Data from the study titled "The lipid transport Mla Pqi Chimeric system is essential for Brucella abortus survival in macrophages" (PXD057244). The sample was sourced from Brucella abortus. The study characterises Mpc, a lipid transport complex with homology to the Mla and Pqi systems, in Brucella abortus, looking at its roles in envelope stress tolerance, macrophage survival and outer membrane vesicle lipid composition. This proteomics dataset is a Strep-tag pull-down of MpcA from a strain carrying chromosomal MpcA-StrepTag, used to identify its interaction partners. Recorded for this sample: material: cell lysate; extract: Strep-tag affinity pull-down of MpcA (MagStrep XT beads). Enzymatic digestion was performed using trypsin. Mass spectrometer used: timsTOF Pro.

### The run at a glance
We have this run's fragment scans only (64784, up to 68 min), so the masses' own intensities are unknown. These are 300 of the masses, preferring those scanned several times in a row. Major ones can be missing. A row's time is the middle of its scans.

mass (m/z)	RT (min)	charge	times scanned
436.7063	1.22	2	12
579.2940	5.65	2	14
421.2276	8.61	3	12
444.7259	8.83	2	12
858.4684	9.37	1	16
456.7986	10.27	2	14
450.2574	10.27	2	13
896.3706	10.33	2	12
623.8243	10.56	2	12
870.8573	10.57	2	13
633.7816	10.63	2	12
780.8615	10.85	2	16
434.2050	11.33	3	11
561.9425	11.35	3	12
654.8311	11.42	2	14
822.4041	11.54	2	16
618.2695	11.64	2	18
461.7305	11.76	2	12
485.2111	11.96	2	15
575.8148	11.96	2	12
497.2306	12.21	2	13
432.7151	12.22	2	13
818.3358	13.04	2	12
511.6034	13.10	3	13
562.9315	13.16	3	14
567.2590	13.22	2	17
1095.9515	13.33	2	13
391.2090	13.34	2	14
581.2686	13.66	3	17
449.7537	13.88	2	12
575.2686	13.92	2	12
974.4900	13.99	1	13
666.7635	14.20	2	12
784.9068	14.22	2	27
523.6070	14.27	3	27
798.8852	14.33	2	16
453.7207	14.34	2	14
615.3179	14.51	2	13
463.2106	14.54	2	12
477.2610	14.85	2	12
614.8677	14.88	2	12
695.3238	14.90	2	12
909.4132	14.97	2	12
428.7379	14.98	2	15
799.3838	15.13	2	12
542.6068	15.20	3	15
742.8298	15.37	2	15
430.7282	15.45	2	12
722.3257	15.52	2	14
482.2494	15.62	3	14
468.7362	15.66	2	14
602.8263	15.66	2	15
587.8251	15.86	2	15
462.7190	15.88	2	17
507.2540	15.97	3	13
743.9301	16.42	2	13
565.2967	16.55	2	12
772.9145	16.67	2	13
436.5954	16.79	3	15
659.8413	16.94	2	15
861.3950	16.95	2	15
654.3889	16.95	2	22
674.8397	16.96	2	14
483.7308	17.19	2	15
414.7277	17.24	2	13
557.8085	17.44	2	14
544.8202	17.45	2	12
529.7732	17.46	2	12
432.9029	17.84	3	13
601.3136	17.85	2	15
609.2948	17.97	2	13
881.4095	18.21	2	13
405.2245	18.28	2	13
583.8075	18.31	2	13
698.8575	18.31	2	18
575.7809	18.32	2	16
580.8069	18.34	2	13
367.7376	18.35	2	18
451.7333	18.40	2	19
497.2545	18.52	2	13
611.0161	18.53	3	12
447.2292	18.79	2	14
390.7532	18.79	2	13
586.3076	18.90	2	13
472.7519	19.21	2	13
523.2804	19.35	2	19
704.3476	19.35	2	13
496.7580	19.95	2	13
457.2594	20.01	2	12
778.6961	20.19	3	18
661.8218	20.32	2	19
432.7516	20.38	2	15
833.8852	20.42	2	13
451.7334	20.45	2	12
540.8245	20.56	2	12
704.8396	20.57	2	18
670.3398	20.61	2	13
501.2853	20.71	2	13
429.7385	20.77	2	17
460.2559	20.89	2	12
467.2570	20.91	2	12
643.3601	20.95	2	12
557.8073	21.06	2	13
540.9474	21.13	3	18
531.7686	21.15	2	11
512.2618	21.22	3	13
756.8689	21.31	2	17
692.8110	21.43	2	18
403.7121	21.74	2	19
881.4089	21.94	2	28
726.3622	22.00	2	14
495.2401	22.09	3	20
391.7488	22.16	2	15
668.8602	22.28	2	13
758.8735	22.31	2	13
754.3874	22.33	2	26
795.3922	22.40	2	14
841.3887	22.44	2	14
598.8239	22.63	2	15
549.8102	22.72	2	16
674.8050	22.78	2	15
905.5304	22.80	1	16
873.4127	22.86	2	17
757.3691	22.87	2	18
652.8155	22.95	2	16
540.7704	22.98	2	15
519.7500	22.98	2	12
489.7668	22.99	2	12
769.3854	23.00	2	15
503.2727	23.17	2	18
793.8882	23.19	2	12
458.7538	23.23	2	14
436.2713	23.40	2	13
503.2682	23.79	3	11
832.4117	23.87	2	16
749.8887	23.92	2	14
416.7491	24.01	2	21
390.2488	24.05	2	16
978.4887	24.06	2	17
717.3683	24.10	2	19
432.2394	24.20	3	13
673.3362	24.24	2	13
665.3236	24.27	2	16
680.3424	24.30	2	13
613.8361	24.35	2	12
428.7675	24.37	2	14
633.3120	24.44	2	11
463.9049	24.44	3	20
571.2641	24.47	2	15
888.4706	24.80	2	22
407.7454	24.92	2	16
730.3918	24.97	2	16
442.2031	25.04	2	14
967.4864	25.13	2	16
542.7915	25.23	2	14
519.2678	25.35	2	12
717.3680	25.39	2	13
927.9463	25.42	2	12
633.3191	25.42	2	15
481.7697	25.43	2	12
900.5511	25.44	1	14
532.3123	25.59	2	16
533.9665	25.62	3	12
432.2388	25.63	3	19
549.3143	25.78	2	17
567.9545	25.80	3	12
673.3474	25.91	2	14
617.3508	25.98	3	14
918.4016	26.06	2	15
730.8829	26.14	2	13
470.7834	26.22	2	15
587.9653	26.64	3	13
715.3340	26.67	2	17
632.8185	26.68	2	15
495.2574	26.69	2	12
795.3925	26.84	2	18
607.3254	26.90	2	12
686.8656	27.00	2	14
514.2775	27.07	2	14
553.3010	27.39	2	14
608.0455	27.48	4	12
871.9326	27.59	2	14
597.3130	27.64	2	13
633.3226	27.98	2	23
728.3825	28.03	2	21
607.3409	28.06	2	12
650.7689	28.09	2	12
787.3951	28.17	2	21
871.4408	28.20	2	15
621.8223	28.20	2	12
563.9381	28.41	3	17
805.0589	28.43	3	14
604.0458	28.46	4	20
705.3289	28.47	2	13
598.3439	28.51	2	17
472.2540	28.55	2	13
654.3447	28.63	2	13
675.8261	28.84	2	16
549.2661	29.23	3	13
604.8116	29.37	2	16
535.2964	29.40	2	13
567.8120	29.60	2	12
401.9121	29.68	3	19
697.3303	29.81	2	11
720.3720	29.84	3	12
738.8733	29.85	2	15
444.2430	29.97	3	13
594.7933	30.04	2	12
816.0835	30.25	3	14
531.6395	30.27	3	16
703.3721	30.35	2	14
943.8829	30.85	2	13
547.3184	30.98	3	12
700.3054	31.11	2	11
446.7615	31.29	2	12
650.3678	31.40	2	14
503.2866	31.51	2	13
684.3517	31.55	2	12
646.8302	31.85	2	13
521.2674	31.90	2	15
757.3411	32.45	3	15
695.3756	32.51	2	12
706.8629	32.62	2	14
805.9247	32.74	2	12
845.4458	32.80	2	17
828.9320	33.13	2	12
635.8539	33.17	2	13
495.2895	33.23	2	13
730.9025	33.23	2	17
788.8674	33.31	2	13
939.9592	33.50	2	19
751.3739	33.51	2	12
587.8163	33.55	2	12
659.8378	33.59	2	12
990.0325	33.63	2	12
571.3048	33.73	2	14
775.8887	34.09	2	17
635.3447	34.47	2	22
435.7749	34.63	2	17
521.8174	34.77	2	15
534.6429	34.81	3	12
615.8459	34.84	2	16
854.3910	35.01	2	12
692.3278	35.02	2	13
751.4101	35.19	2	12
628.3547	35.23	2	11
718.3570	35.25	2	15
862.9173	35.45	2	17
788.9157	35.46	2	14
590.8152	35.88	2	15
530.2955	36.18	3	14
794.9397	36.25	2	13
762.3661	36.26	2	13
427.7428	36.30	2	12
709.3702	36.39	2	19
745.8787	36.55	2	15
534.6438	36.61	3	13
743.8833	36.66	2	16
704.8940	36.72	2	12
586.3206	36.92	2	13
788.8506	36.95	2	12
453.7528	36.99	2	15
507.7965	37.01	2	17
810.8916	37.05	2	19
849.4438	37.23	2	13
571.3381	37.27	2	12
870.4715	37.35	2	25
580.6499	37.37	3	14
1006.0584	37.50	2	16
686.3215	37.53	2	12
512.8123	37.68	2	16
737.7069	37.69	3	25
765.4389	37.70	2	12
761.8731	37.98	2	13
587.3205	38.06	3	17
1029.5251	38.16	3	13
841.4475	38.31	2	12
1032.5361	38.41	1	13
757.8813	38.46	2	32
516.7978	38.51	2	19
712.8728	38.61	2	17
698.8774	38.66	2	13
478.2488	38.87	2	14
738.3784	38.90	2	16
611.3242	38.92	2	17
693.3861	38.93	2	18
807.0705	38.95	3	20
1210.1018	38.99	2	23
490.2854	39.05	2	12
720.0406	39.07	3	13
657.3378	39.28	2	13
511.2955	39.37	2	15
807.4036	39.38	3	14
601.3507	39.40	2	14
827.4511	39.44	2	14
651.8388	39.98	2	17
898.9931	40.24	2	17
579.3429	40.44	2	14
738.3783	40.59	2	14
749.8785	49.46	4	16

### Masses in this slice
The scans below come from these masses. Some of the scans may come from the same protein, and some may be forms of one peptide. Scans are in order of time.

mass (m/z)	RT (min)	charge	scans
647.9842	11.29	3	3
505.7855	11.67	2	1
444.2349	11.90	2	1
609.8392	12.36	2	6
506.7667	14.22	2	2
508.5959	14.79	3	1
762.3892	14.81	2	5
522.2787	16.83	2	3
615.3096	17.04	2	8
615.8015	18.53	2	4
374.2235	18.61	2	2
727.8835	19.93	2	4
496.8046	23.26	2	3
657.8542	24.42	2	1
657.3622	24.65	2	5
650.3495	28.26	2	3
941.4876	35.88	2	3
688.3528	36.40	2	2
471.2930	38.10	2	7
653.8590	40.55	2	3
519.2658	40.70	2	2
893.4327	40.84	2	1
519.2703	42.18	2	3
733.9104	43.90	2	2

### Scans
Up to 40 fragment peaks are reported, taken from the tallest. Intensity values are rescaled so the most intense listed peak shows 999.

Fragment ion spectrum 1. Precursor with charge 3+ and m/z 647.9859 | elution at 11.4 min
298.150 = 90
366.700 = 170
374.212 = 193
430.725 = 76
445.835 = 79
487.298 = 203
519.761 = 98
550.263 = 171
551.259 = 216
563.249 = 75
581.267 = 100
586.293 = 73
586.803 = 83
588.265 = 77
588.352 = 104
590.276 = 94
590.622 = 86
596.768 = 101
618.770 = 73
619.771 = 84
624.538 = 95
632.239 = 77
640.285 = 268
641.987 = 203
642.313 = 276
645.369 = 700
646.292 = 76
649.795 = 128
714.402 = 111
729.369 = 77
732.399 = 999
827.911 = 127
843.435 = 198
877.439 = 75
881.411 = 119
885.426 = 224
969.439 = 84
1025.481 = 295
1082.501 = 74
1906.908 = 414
Leading candidate: unidentified

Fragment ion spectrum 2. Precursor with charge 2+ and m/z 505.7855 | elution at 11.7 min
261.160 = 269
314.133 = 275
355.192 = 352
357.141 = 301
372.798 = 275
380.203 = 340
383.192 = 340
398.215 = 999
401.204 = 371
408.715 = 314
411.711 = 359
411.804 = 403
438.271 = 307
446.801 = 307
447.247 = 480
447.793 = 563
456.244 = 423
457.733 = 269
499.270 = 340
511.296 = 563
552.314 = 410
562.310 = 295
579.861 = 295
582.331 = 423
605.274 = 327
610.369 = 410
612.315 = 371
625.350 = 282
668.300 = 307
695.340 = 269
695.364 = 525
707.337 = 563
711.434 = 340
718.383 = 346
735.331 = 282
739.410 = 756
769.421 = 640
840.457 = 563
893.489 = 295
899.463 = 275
Leading candidate: VATEVLHNK, 99%
Source protein: Hypothetical peptidase (BruAb1_1746, Q57BC0)
Ion assignments: 261.160 is y2, 380.203 is y3-H2O, 383.192 is b4-H2O, 398.215 is y3, 401.204 is b4, 447.247 is y8-H2O^2, 456.244 is y8^2, 511.296 is y4, 610.369 is y5, 739.410 is y6, 840.457 is y7, 893.489 is y8-H2O

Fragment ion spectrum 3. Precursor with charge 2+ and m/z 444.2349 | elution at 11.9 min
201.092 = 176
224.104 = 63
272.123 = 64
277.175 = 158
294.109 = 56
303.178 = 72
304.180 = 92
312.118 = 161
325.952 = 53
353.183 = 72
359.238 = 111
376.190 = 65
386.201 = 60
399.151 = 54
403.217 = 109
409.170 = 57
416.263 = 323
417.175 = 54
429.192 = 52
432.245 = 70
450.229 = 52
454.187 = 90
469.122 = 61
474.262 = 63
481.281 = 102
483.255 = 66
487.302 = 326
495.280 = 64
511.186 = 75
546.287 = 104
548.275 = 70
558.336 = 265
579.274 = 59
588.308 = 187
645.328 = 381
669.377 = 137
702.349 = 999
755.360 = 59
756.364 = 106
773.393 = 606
Leading candidate: EAEAAIAGR, 99%
Source protein: Hypothetical peptidase (BruAb1_1746, Q57BC0)
Ion assignments: 272.123 is internal AEA, 303.178 is y3, 312.118 is b3-H2O, 416.263 is y4, 454.187 is b5-H2O, 487.302 is y5, 558.336 is y6, 669.377 is y7-H2O
Probably mixed in: IANNDLAR, charge 2, m/z 443.74; its peaks: 359.238 is y3, 588.308 is y5, 702.349 is y6, 773.393 is y7

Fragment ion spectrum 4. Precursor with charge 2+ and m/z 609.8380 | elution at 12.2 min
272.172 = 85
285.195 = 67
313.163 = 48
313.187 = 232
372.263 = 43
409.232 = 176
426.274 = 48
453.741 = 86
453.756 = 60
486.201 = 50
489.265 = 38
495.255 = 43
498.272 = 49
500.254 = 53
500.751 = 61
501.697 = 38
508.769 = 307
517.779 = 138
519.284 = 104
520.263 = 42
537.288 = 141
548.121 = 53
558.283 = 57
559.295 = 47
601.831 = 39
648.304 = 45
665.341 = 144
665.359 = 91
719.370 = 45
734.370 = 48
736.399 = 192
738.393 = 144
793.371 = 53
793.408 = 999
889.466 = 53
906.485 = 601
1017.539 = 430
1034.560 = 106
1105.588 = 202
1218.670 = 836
Leading candidate: LAQIGAQQHPR, 99%
Source protein: Hypothetical peptidase (BruAb1_1746, Q57BC0)
Ion assignments: 272.172 is y2, 285.195 is a3, 313.187 is b3, 409.232 is y3, 426.274 is b4, 453.756 is y8^2, 517.779 is y9^2, 520.263 is y4-NH3, 537.288 is y4, 665.341 is y5, 665.359 is b7-NH3, 719.370 is y6-NH3, 736.399 is y6, 793.408 is y7, 889.466 is y8-NH3, 906.485 is y8, 1017.539 is y9-NH3, 1034.560 is y9, 1105.588 is y10, 1218.670 is p

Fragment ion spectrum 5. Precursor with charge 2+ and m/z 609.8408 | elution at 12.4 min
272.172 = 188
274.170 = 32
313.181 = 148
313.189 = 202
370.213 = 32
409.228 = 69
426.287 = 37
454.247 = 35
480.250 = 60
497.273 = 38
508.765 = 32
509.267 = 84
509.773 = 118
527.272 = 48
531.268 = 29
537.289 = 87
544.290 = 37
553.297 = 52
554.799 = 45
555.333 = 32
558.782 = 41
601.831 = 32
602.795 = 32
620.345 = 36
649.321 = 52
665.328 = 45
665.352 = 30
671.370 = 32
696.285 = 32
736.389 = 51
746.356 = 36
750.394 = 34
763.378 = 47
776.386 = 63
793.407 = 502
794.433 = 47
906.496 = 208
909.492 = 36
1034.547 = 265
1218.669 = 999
The same precursor as scan 4 and at about the same time. The peaks in common include scan 4's y2, y3, y4, y5, y6, y7, y8 and y9.
Leading candidate: LAQIGAQQHPR, 99%
Source protein: Hypothetical peptidase (BruAb1_1746, Q57BC0)
Ion assignments: 272.172 is y2, 313.189 is b3, 409.228 is y3, 509.267 is y9-NH3^2, 537.289 is y4, 553.297 is y10^2, 665.352 is y5, 736.389 is y6, 776.386 is y7-NH3, 793.407 is y7, 906.496 is y8, 1034.547 is y9, 1218.669 is p

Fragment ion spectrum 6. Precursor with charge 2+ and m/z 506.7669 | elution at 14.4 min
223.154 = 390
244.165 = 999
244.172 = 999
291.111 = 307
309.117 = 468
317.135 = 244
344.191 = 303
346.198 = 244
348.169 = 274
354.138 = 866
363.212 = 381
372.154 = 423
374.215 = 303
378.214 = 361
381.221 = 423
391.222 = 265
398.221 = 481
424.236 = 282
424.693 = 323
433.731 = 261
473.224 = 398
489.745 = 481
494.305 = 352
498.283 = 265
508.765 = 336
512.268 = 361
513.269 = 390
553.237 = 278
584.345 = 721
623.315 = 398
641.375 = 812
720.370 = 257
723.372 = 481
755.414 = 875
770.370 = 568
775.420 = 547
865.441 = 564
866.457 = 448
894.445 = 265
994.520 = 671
Leading candidate: EQNFIHPK, 99%
Source protein: Hypothetical peptidase (BruAb1_1746, Q57BC0)
Ion assignments: 244.165 is y2, 354.138 is b3-H2O, 363.212 is y3-H2O, 372.154 is b3, 378.214 is y6^2, 381.221 is y3, 398.221 is internal FIH, 433.731 is y7-NH3^2, 494.305 is y4, 641.375 is y5, 755.414 is y6, 866.457 is y7-NH3

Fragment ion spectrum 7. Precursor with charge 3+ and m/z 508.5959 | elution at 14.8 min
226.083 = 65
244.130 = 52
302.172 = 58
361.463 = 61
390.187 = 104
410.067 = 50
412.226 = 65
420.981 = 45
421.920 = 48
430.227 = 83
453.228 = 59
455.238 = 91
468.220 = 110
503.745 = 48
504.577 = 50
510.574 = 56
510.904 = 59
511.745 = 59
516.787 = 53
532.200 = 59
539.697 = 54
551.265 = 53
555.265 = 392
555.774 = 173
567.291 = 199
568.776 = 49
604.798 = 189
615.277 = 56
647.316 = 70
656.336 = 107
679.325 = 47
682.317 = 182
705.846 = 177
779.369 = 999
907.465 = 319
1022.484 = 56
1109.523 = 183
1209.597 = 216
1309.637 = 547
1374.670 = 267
Leading candidate: LTTVSDKPDQTYR, 99%
Source protein: Hypothetical peptidase (BruAb1_1746, Q57BC0)
Ion assignments: 244.130 is internal DK, 302.172 is internal TTV, 390.187 is y6^2, 430.227 is internal VSDK, 511.745 is y8^2, 555.265 is y9^2, 567.291 is y4, 604.798 is y10^2, 682.317 is y5, 705.846 is y12^2, 779.369 is y6, 907.465 is y7, 1022.484 is y8, 1109.523 is y9, 1309.637 is y11

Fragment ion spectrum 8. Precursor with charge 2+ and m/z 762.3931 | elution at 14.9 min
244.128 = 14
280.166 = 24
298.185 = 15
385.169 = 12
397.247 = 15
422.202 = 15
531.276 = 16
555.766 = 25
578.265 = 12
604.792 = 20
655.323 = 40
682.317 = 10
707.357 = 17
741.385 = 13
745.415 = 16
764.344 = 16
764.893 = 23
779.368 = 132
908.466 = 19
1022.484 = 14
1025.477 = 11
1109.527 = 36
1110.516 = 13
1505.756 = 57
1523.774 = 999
The same neutral mass as scan 7, at another charge and at about the same time. The peaks in common include that scan's y5, y6, y8, y9 and y10^2.
Leading candidate: LTTVSDKPDQTYR, 99%
Source protein: Hypothetical peptidase (BruAb1_1746, Q57BC0)
Ion assignments: 397.247 is b4-H2O, 422.202 is y3-NH3, 604.792 is y10^2, 655.323 is y11^2, 682.317 is y5, 745.415 is b7, 779.368 is y6, 1022.484 is y8, 1109.527 is y9, 1523.774 is p

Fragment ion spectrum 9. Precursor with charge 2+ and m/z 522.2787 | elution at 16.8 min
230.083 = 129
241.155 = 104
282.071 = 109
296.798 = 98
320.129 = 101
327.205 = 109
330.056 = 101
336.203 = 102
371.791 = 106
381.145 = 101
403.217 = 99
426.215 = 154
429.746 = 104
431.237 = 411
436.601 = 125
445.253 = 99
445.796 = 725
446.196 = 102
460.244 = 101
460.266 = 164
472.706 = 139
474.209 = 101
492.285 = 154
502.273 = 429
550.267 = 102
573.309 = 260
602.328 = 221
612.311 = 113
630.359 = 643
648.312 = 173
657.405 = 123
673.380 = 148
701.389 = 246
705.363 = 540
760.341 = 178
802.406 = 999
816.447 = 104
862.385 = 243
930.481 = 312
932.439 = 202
Leading candidate: IGAPGVGTTDR, 50%; or something else, 50%
Source protein: Hypothetical peptidase (BruAb1_1746, Q57BC0), if the peptide is right
Ion assignments: 705.363 is y7, 802.406 is y8, 930.481 is y10

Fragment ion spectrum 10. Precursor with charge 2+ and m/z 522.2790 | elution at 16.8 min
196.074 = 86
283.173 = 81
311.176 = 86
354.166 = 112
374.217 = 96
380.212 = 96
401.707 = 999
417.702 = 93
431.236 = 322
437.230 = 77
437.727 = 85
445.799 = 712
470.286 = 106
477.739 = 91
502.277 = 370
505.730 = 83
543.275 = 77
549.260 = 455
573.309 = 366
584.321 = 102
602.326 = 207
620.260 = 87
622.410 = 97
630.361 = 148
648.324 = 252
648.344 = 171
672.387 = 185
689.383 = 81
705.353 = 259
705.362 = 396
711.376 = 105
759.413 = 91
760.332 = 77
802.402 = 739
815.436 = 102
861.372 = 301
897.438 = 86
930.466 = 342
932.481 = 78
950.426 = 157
Leading candidate: IGAPGVGTTDR, 99%
Source protein: Hypothetical peptidase (BruAb1_1746, Q57BC0)
Ion assignments: 401.707 is y8^2, 437.230 is y9^2, 549.260 is y5, 648.324 is y6, 705.353 is y7, 802.402 is y8, 930.466 is y10

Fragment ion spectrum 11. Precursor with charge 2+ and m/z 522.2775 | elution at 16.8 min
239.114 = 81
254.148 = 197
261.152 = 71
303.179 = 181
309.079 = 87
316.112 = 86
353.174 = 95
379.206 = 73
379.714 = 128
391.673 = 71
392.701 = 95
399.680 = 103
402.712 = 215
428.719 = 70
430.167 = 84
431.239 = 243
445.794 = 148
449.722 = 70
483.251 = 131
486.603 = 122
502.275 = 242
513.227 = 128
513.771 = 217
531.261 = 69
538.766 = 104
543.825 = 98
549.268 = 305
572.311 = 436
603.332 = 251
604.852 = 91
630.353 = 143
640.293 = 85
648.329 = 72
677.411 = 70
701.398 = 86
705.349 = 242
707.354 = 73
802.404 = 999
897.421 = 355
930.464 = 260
The same precursor as scan 10 and at about the same time. The peaks in common include scan 10's y5, y6, y7, y8 and y10.
Leading candidate: IGAPGVGTTDR, 90%
Source protein: Hypothetical peptidase (BruAb1_1746, Q57BC0)
Ion assignments: 254.148 is internal PGV, 353.174 is y7^2, 392.701 is y8-H2O^2, 513.771 is p-NH3^2, 549.268 is y5, 648.329 is y6, 705.349 is y7, 802.404 is y8, 930.464 is y10

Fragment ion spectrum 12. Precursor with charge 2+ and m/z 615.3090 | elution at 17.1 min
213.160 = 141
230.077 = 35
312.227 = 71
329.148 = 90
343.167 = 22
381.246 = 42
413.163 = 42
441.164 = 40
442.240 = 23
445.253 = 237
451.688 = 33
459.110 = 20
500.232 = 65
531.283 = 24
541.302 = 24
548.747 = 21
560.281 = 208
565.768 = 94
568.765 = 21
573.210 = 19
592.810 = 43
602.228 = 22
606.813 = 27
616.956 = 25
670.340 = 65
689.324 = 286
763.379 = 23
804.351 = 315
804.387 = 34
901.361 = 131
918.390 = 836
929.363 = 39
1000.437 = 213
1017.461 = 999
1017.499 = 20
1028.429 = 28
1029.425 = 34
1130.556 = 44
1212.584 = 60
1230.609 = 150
Leading candidate: VLVNDEDGNVR, 99%
Source protein: Glycine--tRNA ligase beta subunit (glyS, Q57EW1)
Ion assignments: 213.160 is b2, 230.077 is internal ND, 312.227 is b3, 329.148 is internal VND, 445.253 is y4, 500.232 is y9-H2O^2, 541.302 is b5, 560.281 is y5, 565.768 is y10^2, 670.340 is b6, 689.324 is y6, 804.351 is y7, 901.361 is y8-NH3, 918.390 is y8, 1000.437 is y9-NH3, 1017.461 is y9, 1130.556 is y10

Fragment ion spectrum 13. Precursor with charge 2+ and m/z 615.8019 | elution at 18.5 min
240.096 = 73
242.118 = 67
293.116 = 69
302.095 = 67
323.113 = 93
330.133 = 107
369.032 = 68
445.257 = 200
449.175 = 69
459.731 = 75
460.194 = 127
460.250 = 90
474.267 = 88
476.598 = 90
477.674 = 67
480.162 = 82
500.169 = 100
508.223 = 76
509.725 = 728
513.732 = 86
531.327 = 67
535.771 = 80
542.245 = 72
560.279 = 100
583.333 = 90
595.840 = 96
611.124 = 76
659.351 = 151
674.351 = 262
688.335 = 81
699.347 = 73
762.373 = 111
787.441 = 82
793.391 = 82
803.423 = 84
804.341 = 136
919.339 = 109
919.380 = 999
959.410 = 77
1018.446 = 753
Compared with scan 12, the neutral mass is about 0.99 Da heavier. Recurring here: scan 12's y4, y5 and y7. Moved by the same mass: that scan's y8 to 919.380, y9 to 1018.446.
Leading candidate: VLVN[+0.9840]DEDGNVR, 99%
Source protein: Glycine--tRNA ligase beta subunit (glyS, Q57EW1)
Ion assignments: 330.133 is internal VN[+0.9840]D, 445.257 is y4, 460.194 is y8^2, 509.725 is y9^2, 560.279 is y5, 804.341 is y7, 919.380 is y8, 1018.446 is y9

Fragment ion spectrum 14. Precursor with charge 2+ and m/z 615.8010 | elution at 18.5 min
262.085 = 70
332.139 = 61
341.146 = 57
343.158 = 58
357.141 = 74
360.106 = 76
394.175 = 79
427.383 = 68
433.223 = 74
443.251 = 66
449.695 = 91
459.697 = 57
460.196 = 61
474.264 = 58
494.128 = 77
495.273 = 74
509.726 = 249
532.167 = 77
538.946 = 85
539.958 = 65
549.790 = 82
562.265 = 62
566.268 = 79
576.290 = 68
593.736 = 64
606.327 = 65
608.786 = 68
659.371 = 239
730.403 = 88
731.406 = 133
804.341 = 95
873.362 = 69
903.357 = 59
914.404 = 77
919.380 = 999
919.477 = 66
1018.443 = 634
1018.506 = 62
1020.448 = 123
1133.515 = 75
Leading candidate: VLVN[+0.9840]DEDGNVR, 45%; or something else, 55%
Source protein: Glycine--tRNA ligase beta subunit (glyS, Q57EW1), if the peptide is right
Ion assignments: 360.106 is internal N[+0.9840]DE, 460.196 is y8^2, 509.726 is y9^2, 566.268 is y10^2, 804.341 is y7, 919.380 is y8, 1018.443 is y9

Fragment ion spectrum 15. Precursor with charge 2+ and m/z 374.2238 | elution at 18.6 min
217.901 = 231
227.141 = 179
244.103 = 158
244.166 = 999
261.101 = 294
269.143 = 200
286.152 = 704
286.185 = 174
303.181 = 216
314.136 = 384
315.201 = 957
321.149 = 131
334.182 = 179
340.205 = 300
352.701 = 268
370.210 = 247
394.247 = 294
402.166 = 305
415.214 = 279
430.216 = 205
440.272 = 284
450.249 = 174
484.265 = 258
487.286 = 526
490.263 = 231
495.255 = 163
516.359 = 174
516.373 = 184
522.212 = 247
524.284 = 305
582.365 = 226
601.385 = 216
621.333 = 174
Leading candidate: FLTAAPK, 90%
Source protein: Hypothetical peptidase (BruAb1_1746, Q57BC0)
Ion assignments: 227.141 is y2-NH3, 244.166 is y2, 315.201 is y3, 487.286 is y5, 582.365 is y6-H2O

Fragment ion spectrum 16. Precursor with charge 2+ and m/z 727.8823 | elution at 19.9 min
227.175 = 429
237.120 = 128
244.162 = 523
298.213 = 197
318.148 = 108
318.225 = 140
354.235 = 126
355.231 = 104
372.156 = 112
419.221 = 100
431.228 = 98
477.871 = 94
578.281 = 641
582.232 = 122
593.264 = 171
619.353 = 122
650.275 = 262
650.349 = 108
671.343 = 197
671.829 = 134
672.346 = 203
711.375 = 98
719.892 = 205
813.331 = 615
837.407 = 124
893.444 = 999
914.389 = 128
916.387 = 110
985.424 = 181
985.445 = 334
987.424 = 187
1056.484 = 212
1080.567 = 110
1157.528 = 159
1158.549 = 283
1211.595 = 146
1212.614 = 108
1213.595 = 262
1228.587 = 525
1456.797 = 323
Leading candidate: ILATYGGEYKDPK, 99%
Source protein: Hypothetical peptidase (BruAb1_1746, Q57BC0)
Ion assignments: 227.175 is b2, 244.162 is y2, 298.213 is b3, 619.353 is b6, 650.349 is y5, 671.343 is y12^2, 893.444 is y8, 1056.484 is y9, 1157.528 is y10, 1211.595 is b11, 1228.587 is y11

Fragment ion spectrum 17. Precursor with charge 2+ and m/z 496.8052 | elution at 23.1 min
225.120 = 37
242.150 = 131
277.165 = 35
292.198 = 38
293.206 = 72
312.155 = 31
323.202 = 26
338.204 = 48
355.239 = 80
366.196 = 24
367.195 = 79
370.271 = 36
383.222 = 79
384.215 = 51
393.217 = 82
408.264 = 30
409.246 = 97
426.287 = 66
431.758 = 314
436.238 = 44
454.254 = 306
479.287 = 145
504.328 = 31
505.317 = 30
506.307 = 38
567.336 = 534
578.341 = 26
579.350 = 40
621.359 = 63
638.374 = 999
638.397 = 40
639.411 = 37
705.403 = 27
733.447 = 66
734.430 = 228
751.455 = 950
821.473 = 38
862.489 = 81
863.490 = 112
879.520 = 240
Leading candidate: IQLALAHAR, 99%
Source protein: Hypothetical peptidase (BruAb1_1746, Q57BC0)
Ion assignments: 225.120 is b2-NH3, 242.150 is b2, 338.204 is b3-NH3, 355.239 is b3, 383.222 is y3, 408.264 is b4-H2O, 409.246 is b4-NH3, 454.254 is y4, 567.336 is y5, 621.359 is y6-NH3, 638.374 is y6, 734.430 is y7-NH3, 751.455 is y7, 862.489 is y8-NH3, 879.520 is y8

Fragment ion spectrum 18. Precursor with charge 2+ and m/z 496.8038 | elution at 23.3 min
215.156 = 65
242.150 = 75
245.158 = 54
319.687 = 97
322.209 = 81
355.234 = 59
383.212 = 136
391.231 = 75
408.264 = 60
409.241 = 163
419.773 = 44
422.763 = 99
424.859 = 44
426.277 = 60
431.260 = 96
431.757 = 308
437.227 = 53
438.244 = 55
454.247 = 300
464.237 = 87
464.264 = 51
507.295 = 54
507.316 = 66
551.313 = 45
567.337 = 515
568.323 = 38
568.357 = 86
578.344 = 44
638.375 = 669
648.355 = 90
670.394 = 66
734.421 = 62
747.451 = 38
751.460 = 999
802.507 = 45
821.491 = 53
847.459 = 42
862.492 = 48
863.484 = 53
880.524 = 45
Same precursor as scan 17 and at about the same time. Shared peaks include scan 17's b2, b3, y3, y4, y5, y6 and y7.
Leading candidate: IQLALAHAR, 99%
Source protein: Hypothetical peptidase (BruAb1_1746, Q57BC0)
Ion assignments: 242.150 is b2, 319.687 is y6^2, 355.234 is b3, 383.212 is y3, 408.264 is b4-H2O, 409.241 is b4-NH3, 426.277 is b4, 437.227 is y4-NH3, 454.247 is y4, 567.337 is y5, 638.375 is y6, 734.421 is y7-NH3, 747.451 is b7, 751.460 is y7, 862.492 is y8-NH3

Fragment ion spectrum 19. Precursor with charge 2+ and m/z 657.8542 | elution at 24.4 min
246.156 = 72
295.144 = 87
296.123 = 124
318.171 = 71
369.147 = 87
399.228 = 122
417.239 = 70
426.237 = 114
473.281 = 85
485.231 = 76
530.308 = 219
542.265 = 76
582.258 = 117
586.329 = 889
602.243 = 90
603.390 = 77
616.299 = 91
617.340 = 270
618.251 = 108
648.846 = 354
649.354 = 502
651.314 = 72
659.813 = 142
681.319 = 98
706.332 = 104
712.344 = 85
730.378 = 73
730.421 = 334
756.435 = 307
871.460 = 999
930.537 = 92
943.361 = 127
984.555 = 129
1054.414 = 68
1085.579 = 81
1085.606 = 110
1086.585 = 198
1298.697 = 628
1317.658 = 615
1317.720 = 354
Leading candidate: QTTIN[+0.9840]GLPAATAR, 99%
Source protein: Hypothetical peptidase (BruAb1_1746, Q57BC0)
Ion assignments: 246.156 is y2, 426.237 is b4-H2O, 586.329 is y6, 616.299 is b6, 648.846 is p-H2O^2, 712.344 is b7-NH3, 756.435 is y8, 871.460 is y9, 984.555 is y10, 1085.606 is y11

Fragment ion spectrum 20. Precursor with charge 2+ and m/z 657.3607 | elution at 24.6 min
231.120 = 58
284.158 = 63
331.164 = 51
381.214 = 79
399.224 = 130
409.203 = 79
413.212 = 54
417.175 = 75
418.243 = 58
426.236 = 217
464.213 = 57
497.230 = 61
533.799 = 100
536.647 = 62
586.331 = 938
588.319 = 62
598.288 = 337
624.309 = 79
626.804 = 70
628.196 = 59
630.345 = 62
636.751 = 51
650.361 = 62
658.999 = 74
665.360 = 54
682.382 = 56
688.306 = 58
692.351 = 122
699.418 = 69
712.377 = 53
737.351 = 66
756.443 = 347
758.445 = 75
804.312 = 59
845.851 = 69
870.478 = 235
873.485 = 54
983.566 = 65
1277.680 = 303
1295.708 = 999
Against scan 19, the neutral mass is about 0.99 Da lighter. Recurring here: that scan's y6 and y8. Shifted by that mass: scan 19's y9 to 870.478, y10 to 983.566.
Leading candidate: QTTINGLPAATAR, 99%
Source protein: Hypothetical peptidase (BruAb1_1746, Q57BC0)
Ion assignments: 331.164 is b3, 418.243 is y4, 426.236 is b4-H2O, 533.799 is y11-H2O^2, 586.331 is y6, 598.288 is b6-NH3, 682.382 is y7-NH3, 699.418 is y7, 756.443 is y8, 870.478 is y9, 983.566 is y10

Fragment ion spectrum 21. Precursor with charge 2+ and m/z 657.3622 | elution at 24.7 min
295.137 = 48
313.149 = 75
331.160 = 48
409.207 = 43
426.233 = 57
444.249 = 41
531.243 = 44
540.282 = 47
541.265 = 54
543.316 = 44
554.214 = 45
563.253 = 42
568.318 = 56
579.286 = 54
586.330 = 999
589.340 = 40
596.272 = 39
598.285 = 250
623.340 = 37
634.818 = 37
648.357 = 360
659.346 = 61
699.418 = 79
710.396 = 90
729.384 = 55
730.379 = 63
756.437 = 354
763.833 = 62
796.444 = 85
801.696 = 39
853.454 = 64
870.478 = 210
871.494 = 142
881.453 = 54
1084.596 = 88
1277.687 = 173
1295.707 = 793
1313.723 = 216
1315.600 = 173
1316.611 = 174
The same precursor as scan 20 and at about the same time. The peaks in common include that scan's b3, y6, y7, y8 and y9.
Leading candidate: QTTINGLPAATAR, 99%
Source protein: Hypothetical peptidase (BruAb1_1746, Q57BC0)
Ion assignments: 313.149 is b3-H2O, 331.160 is b3, 426.233 is b4-H2O, 444.249 is b4, 540.282 is b5-H2O, 541.265 is b5-NH3, 568.318 is y6-H2O, 586.330 is y6, 598.285 is b6-NH3, 648.357 is p-H2O^2, 699.418 is y7, 756.437 is y8, 853.454 is y9-NH3, 870.478 is y9, 1084.596 is y11, 1313.723 is p

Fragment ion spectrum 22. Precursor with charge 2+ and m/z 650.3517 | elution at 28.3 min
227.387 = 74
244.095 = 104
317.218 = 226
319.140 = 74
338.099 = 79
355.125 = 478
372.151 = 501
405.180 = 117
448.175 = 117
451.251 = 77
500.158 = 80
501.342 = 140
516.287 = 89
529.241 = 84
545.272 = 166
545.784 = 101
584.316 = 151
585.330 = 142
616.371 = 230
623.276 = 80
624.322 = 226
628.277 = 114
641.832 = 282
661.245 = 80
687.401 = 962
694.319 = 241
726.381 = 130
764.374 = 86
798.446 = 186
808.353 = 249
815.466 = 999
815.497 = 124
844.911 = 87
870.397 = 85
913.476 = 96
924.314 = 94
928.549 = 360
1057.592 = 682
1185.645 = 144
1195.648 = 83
Leading candidate: NQELQADAIGIK, 99%
Source protein: Hypothetical peptidase (BruAb1_1746, Q57BC0)
Ion assignments: 317.218 is y3, 355.125 is b3-NH3, 372.151 is b3, 501.342 is y5, 584.316 is y11-H2O^2, 616.371 is y6, 641.832 is p-NH3^2, 687.401 is y7, 798.446 is y8-NH3, 815.466 is y8, 870.397 is b8, 928.549 is y9, 1057.592 is y10, 1185.645 is y11

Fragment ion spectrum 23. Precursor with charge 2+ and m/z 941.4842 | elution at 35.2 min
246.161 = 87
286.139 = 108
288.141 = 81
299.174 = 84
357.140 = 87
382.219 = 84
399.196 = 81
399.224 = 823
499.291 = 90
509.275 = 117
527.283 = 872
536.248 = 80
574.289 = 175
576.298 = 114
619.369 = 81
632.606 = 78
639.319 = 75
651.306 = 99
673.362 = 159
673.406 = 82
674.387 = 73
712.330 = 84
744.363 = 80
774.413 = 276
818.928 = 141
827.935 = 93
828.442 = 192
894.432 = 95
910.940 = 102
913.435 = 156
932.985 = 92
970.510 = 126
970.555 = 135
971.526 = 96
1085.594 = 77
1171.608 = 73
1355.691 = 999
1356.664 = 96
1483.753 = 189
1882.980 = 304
Leading candidate: DLGLQPSSNPVTVDNVAR, 90%
Source protein: Hypothetical peptidase (BruAb1_1746, Q57BC0)
Ion assignments: 286.139 is b3, 299.174 is internal GLQ, 399.224 is b4, 499.291 is a5, 509.275 is b5-H2O, 527.283 is b5, 574.289 is y5, 673.362 is y6, 774.413 is y7, 894.432 is b9-H2O, 1171.608 is y11, 1355.691 is y13, 1483.753 is y14

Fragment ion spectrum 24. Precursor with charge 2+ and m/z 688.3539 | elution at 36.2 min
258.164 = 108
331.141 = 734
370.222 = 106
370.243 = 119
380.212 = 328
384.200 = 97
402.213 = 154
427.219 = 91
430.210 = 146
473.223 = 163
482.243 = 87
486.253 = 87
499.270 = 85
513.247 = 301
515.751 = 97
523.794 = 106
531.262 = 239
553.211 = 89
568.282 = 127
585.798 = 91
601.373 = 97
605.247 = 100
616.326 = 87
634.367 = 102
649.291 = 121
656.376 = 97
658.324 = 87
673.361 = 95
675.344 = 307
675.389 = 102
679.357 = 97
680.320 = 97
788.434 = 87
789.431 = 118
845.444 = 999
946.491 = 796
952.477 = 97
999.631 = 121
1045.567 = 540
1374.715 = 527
Leading candidate: SGWVTGLDANSIR, 99%
Source protein: Hypothetical peptidase (BruAb1_1746, Q57BC0)
Ion assignments: 331.141 is b3, 402.213 is a4, 430.210 is b4, 513.247 is b5-H2O, 531.262 is b5, 616.326 is y11^2, 658.324 is y6-NH3, 675.344 is y6, 679.357 is p-H2O^2, 788.434 is y7, 845.444 is y8, 946.491 is y9, 1045.567 is y10

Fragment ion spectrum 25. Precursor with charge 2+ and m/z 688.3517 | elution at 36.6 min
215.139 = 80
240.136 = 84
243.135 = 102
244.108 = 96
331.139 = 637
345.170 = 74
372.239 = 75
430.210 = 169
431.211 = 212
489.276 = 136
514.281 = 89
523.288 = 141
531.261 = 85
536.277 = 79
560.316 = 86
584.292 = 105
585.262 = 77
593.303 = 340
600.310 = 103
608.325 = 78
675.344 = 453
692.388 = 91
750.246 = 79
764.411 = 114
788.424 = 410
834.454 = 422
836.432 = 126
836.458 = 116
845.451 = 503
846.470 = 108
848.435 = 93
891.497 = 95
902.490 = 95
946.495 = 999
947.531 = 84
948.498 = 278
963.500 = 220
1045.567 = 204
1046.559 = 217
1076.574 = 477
The same precursor as scan 24 and at about the same time. Recurring here: that scan's b3, b4, b5, y6, y7, y8, y9 and y10.
Leading candidate: SGWVTGLDANSIR, 99%
Source protein: Hypothetical peptidase (BruAb1_1746, Q57BC0)
Ion assignments: 244.108 is internal GW, 331.139 is b3, 430.210 is b4, 489.276 is y4, 514.281 is y10-H2O^2, 523.288 is y10^2, 531.261 is b5, 560.316 is y5, 675.344 is y6, 788.424 is y7, 845.451 is y8, 946.495 is y9, 1045.567 is y10

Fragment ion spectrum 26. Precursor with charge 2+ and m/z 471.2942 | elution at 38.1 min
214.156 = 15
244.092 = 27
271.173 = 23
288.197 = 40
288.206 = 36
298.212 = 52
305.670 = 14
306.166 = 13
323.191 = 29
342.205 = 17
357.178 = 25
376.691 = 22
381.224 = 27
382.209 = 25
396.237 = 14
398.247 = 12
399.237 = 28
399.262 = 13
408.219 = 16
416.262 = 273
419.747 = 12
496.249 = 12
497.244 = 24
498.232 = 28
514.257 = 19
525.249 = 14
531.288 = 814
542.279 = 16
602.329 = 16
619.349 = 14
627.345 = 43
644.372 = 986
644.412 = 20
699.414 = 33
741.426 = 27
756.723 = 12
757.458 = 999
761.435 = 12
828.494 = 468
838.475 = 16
Leading candidate: LALLDQIR, 99%
Source protein: Glycine--tRNA ligase beta subunit (glyS, Q57EW1)
Ion assignments: 244.092 is internal DQ, 271.173 is y2-NH3, 288.206 is y2, 298.212 is b3, 342.205 is internal LLD, 357.178 is internal LDQ, 399.237 is y3-NH3, 416.262 is y3, 514.257 is y4-NH3, 531.288 is y4, 627.345 is y5-NH3, 644.372 is y5, 757.458 is y6, 828.494 is y7

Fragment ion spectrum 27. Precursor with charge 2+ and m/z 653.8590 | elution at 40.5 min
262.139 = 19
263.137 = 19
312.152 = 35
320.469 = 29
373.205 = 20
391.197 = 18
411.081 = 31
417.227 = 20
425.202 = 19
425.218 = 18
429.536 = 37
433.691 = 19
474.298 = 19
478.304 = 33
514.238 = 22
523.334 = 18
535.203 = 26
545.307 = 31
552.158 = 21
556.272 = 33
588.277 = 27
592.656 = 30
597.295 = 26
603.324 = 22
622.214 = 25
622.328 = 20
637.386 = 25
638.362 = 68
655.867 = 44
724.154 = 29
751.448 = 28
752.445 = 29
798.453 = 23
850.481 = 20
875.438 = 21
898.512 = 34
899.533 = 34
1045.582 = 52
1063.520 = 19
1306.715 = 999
Leading candidate: LRGPVDIFFDK, 90%
Source protein: Glycine--tRNA ligase beta subunit (glyS, Q57EW1)
Ion assignments: 262.139 is y2, 391.197 is y3-H2O, 523.334 is b5, 556.272 is y4, 638.362 is b6, 751.448 is b7, 898.512 is b8, 1045.582 is b9, 1306.715 is p

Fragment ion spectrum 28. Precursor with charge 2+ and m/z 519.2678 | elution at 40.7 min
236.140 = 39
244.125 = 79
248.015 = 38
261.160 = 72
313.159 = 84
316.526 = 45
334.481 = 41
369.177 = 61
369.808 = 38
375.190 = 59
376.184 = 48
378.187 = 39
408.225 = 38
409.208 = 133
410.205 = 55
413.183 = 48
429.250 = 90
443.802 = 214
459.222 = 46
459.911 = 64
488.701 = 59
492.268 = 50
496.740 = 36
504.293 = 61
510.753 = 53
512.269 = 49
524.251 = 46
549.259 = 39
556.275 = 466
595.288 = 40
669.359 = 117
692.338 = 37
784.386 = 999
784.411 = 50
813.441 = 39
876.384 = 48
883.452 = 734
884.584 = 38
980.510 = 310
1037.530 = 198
Leading candidate: GPVDIFFDK, 99%
Source protein: Glycine--tRNA ligase beta subunit (glyS, Q57EW1)
Ion assignments: 236.140 is b3-H2O, 261.160 is internal IF, 369.177 is b4, 376.184 is internal DIF, 408.225 is internal IFF, 409.208 is y3, 510.753 is p-NH3^2, 556.275 is y4, 669.359 is y5, 784.386 is y6, 883.452 is y7, 980.510 is y8, 1037.530 is p

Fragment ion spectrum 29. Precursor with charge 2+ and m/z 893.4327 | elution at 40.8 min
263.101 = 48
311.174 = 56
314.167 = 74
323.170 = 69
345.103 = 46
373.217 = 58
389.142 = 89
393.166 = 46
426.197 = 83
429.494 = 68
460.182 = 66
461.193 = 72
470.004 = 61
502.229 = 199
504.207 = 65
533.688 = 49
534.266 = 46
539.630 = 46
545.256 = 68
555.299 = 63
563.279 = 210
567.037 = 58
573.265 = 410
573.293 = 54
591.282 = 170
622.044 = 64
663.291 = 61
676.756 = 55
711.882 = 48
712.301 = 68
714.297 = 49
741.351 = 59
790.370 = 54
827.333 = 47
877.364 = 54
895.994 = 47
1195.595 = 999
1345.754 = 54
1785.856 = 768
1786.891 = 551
Leading candidate: FDGASLPSGSSLTDYIR, 60%; or something else, 40%
Source protein: Hypothetical peptidase (BruAb1_1746, Q57BC0), if the peptide is right
Ion assignments: 263.101 is b2, 460.182 is b5-H2O, 563.279 is a6, 573.265 is b6-H2O, 591.282 is b6, 1195.595 is y11, 1785.856 is p

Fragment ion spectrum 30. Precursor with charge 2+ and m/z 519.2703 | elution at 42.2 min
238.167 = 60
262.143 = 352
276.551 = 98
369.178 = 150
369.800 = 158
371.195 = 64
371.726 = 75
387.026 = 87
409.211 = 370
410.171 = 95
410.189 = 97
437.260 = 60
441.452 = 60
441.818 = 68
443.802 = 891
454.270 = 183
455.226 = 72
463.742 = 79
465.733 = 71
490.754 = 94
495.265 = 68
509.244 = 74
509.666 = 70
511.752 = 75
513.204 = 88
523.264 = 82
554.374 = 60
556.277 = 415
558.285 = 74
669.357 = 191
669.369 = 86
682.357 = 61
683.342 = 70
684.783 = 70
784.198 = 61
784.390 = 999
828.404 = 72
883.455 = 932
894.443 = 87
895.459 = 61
The same precursor as scan 28. Shared peaks include scan 28's b4, y3, y4, y5, y6 and y7.
Leading candidate: GPVDIFFDK, 99%
Source protein: Glycine--tRNA ligase beta subunit (glyS, Q57EW1)
Ion assignments: 262.143 is y2, 369.178 is b4, 409.211 is y3, 410.171 is internal FFD, 490.754 is y8^2, 556.277 is y4, 669.357 is y5, 784.390 is y6, 883.455 is y7

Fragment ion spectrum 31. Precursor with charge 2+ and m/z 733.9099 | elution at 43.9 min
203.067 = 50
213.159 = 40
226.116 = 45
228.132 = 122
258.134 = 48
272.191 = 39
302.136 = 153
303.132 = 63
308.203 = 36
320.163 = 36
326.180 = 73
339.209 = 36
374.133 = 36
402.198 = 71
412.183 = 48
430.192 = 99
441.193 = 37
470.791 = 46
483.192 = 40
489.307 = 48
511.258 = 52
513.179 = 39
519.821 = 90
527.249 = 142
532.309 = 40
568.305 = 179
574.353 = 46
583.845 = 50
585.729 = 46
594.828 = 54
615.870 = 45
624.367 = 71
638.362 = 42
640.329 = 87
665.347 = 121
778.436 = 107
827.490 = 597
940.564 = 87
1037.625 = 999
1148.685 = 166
Leading candidate: SDVQPIPLDEILK, 90%
Source protein: Transcriptional regulator, ArsR family (BruAb2_0330, Q579C3)
Ion assignments: 203.067 is b2, 302.136 is b3, 402.198 is a4, 412.183 is b4-H2O, 430.192 is b4, 470.791 is y8^2, 527.249 is b5, 624.367 is y11-NH3^2, 640.329 is b6, 665.347 is internal PIPLDE, 827.490 is y7, 940.564 is y8, 1037.625 is y9

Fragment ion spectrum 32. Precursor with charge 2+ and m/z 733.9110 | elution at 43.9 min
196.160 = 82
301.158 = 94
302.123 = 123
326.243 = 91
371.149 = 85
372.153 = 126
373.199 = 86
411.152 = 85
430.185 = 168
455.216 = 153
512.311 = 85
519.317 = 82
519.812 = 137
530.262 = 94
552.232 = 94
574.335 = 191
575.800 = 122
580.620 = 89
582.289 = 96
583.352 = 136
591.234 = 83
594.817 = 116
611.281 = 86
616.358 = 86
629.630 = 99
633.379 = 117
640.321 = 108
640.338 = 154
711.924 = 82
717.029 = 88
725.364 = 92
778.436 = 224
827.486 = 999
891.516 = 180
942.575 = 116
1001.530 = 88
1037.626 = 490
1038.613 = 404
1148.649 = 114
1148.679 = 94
Same precursor as scan 31 and at about the same time. Recurring here: that scan's b4, b6, y7 and y9.
Leading candidate: SDVQPIPLDEILK, 90%
Source protein: Transcriptional regulator, ArsR family (BruAb2_0330, Q579C3)
Ion assignments: 430.185 is b4, 455.216 is internal PLDE, 519.317 is y9^2, 574.335 is y10-H2O^2, 583.352 is y10^2, 640.338 is b6, 827.486 is y7, 1037.626 is y9, 1148.649 is y10-NH3

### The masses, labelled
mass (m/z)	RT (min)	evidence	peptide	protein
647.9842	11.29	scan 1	unlabelled	-
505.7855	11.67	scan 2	VATEVLHNK	Hypothetical peptidase (Q57BC0)
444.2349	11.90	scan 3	EAEAAIAGR	Hypothetical peptidase (Q57BC0)
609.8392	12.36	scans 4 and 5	LAQIGAQQHPR	Hypothetical peptidase (Q57BC0)
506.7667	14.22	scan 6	EQNFIHPK	Hypothetical peptidase (Q57BC0)
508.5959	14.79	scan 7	LTTVSDKPDQTYR	Hypothetical peptidase (Q57BC0)
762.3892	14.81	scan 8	LTTVSDKPDQTYR	Hypothetical peptidase (Q57BC0)
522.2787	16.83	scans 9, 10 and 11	IGAPGVGTTDR	Hypothetical peptidase (Q57BC0)
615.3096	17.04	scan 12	VLVNDEDGNVR	glyS
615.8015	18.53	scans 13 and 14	VLVN[+0.9840]DEDGNVR	glyS
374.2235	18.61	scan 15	FLTAAPK	Hypothetical peptidase (Q57BC0)
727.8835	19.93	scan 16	ILATYGGEYKDPK	Hypothetical peptidase (Q57BC0)
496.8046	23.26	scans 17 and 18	IQLALAHAR	Hypothetical peptidase (Q57BC0)
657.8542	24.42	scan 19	QTTIN[+0.9840]GLPAATAR	Hypothetical peptidase (Q57BC0)
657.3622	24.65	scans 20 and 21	QTTINGLPAATAR	Hypothetical peptidase (Q57BC0)
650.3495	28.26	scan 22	NQELQADAIGIK	Hypothetical peptidase (Q57BC0)
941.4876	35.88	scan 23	DLGLQPSSNPVTVDNVAR	Hypothetical peptidase (Q57BC0)
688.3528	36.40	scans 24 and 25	SGWVTGLDANSIR	Hypothetical peptidase (Q57BC0)
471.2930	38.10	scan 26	LALLDQIR	glyS
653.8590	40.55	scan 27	LRGPVDIFFDK	glyS
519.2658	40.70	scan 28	GPVDIFFDK	glyS
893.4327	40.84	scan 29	FDGASLPSGSSLTDYIR (uncertain)	Hypothetical peptidase (Q57BC0), if the peptide is right
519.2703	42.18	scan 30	GPVDIFFDK	glyS
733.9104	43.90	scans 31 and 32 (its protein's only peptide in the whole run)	SDVQPIPLDEILK	Transcriptional regulator, ArsR family (Q579C3) (rests on one peptide)

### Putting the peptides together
- Scans 2, 3, 4, 5, 6, 7, 8, 10, 11, 15, 16, 17, 18, 19, 20, 21, 22, 23, 24 and 25: 13 peptides of Hypothetical peptidase (BruAb1_1746, Q57BC0). These scans cover residues 35-52, 56-79, 91-103, 161-178, 198-209, 258-266, 268-278, 301-308, 357-382 and 404-410 of its 493 residues. Scans 9 and 29 may belong here too.
- Scans 12, 13, 26, 27, 28 and 30: 4 peptides of Glycine--tRNA ligase beta subunit (glyS, Q57EW1). These scans cover residues 731-752 and 756-763 of its 777 residues. Scan 14 may belong here too.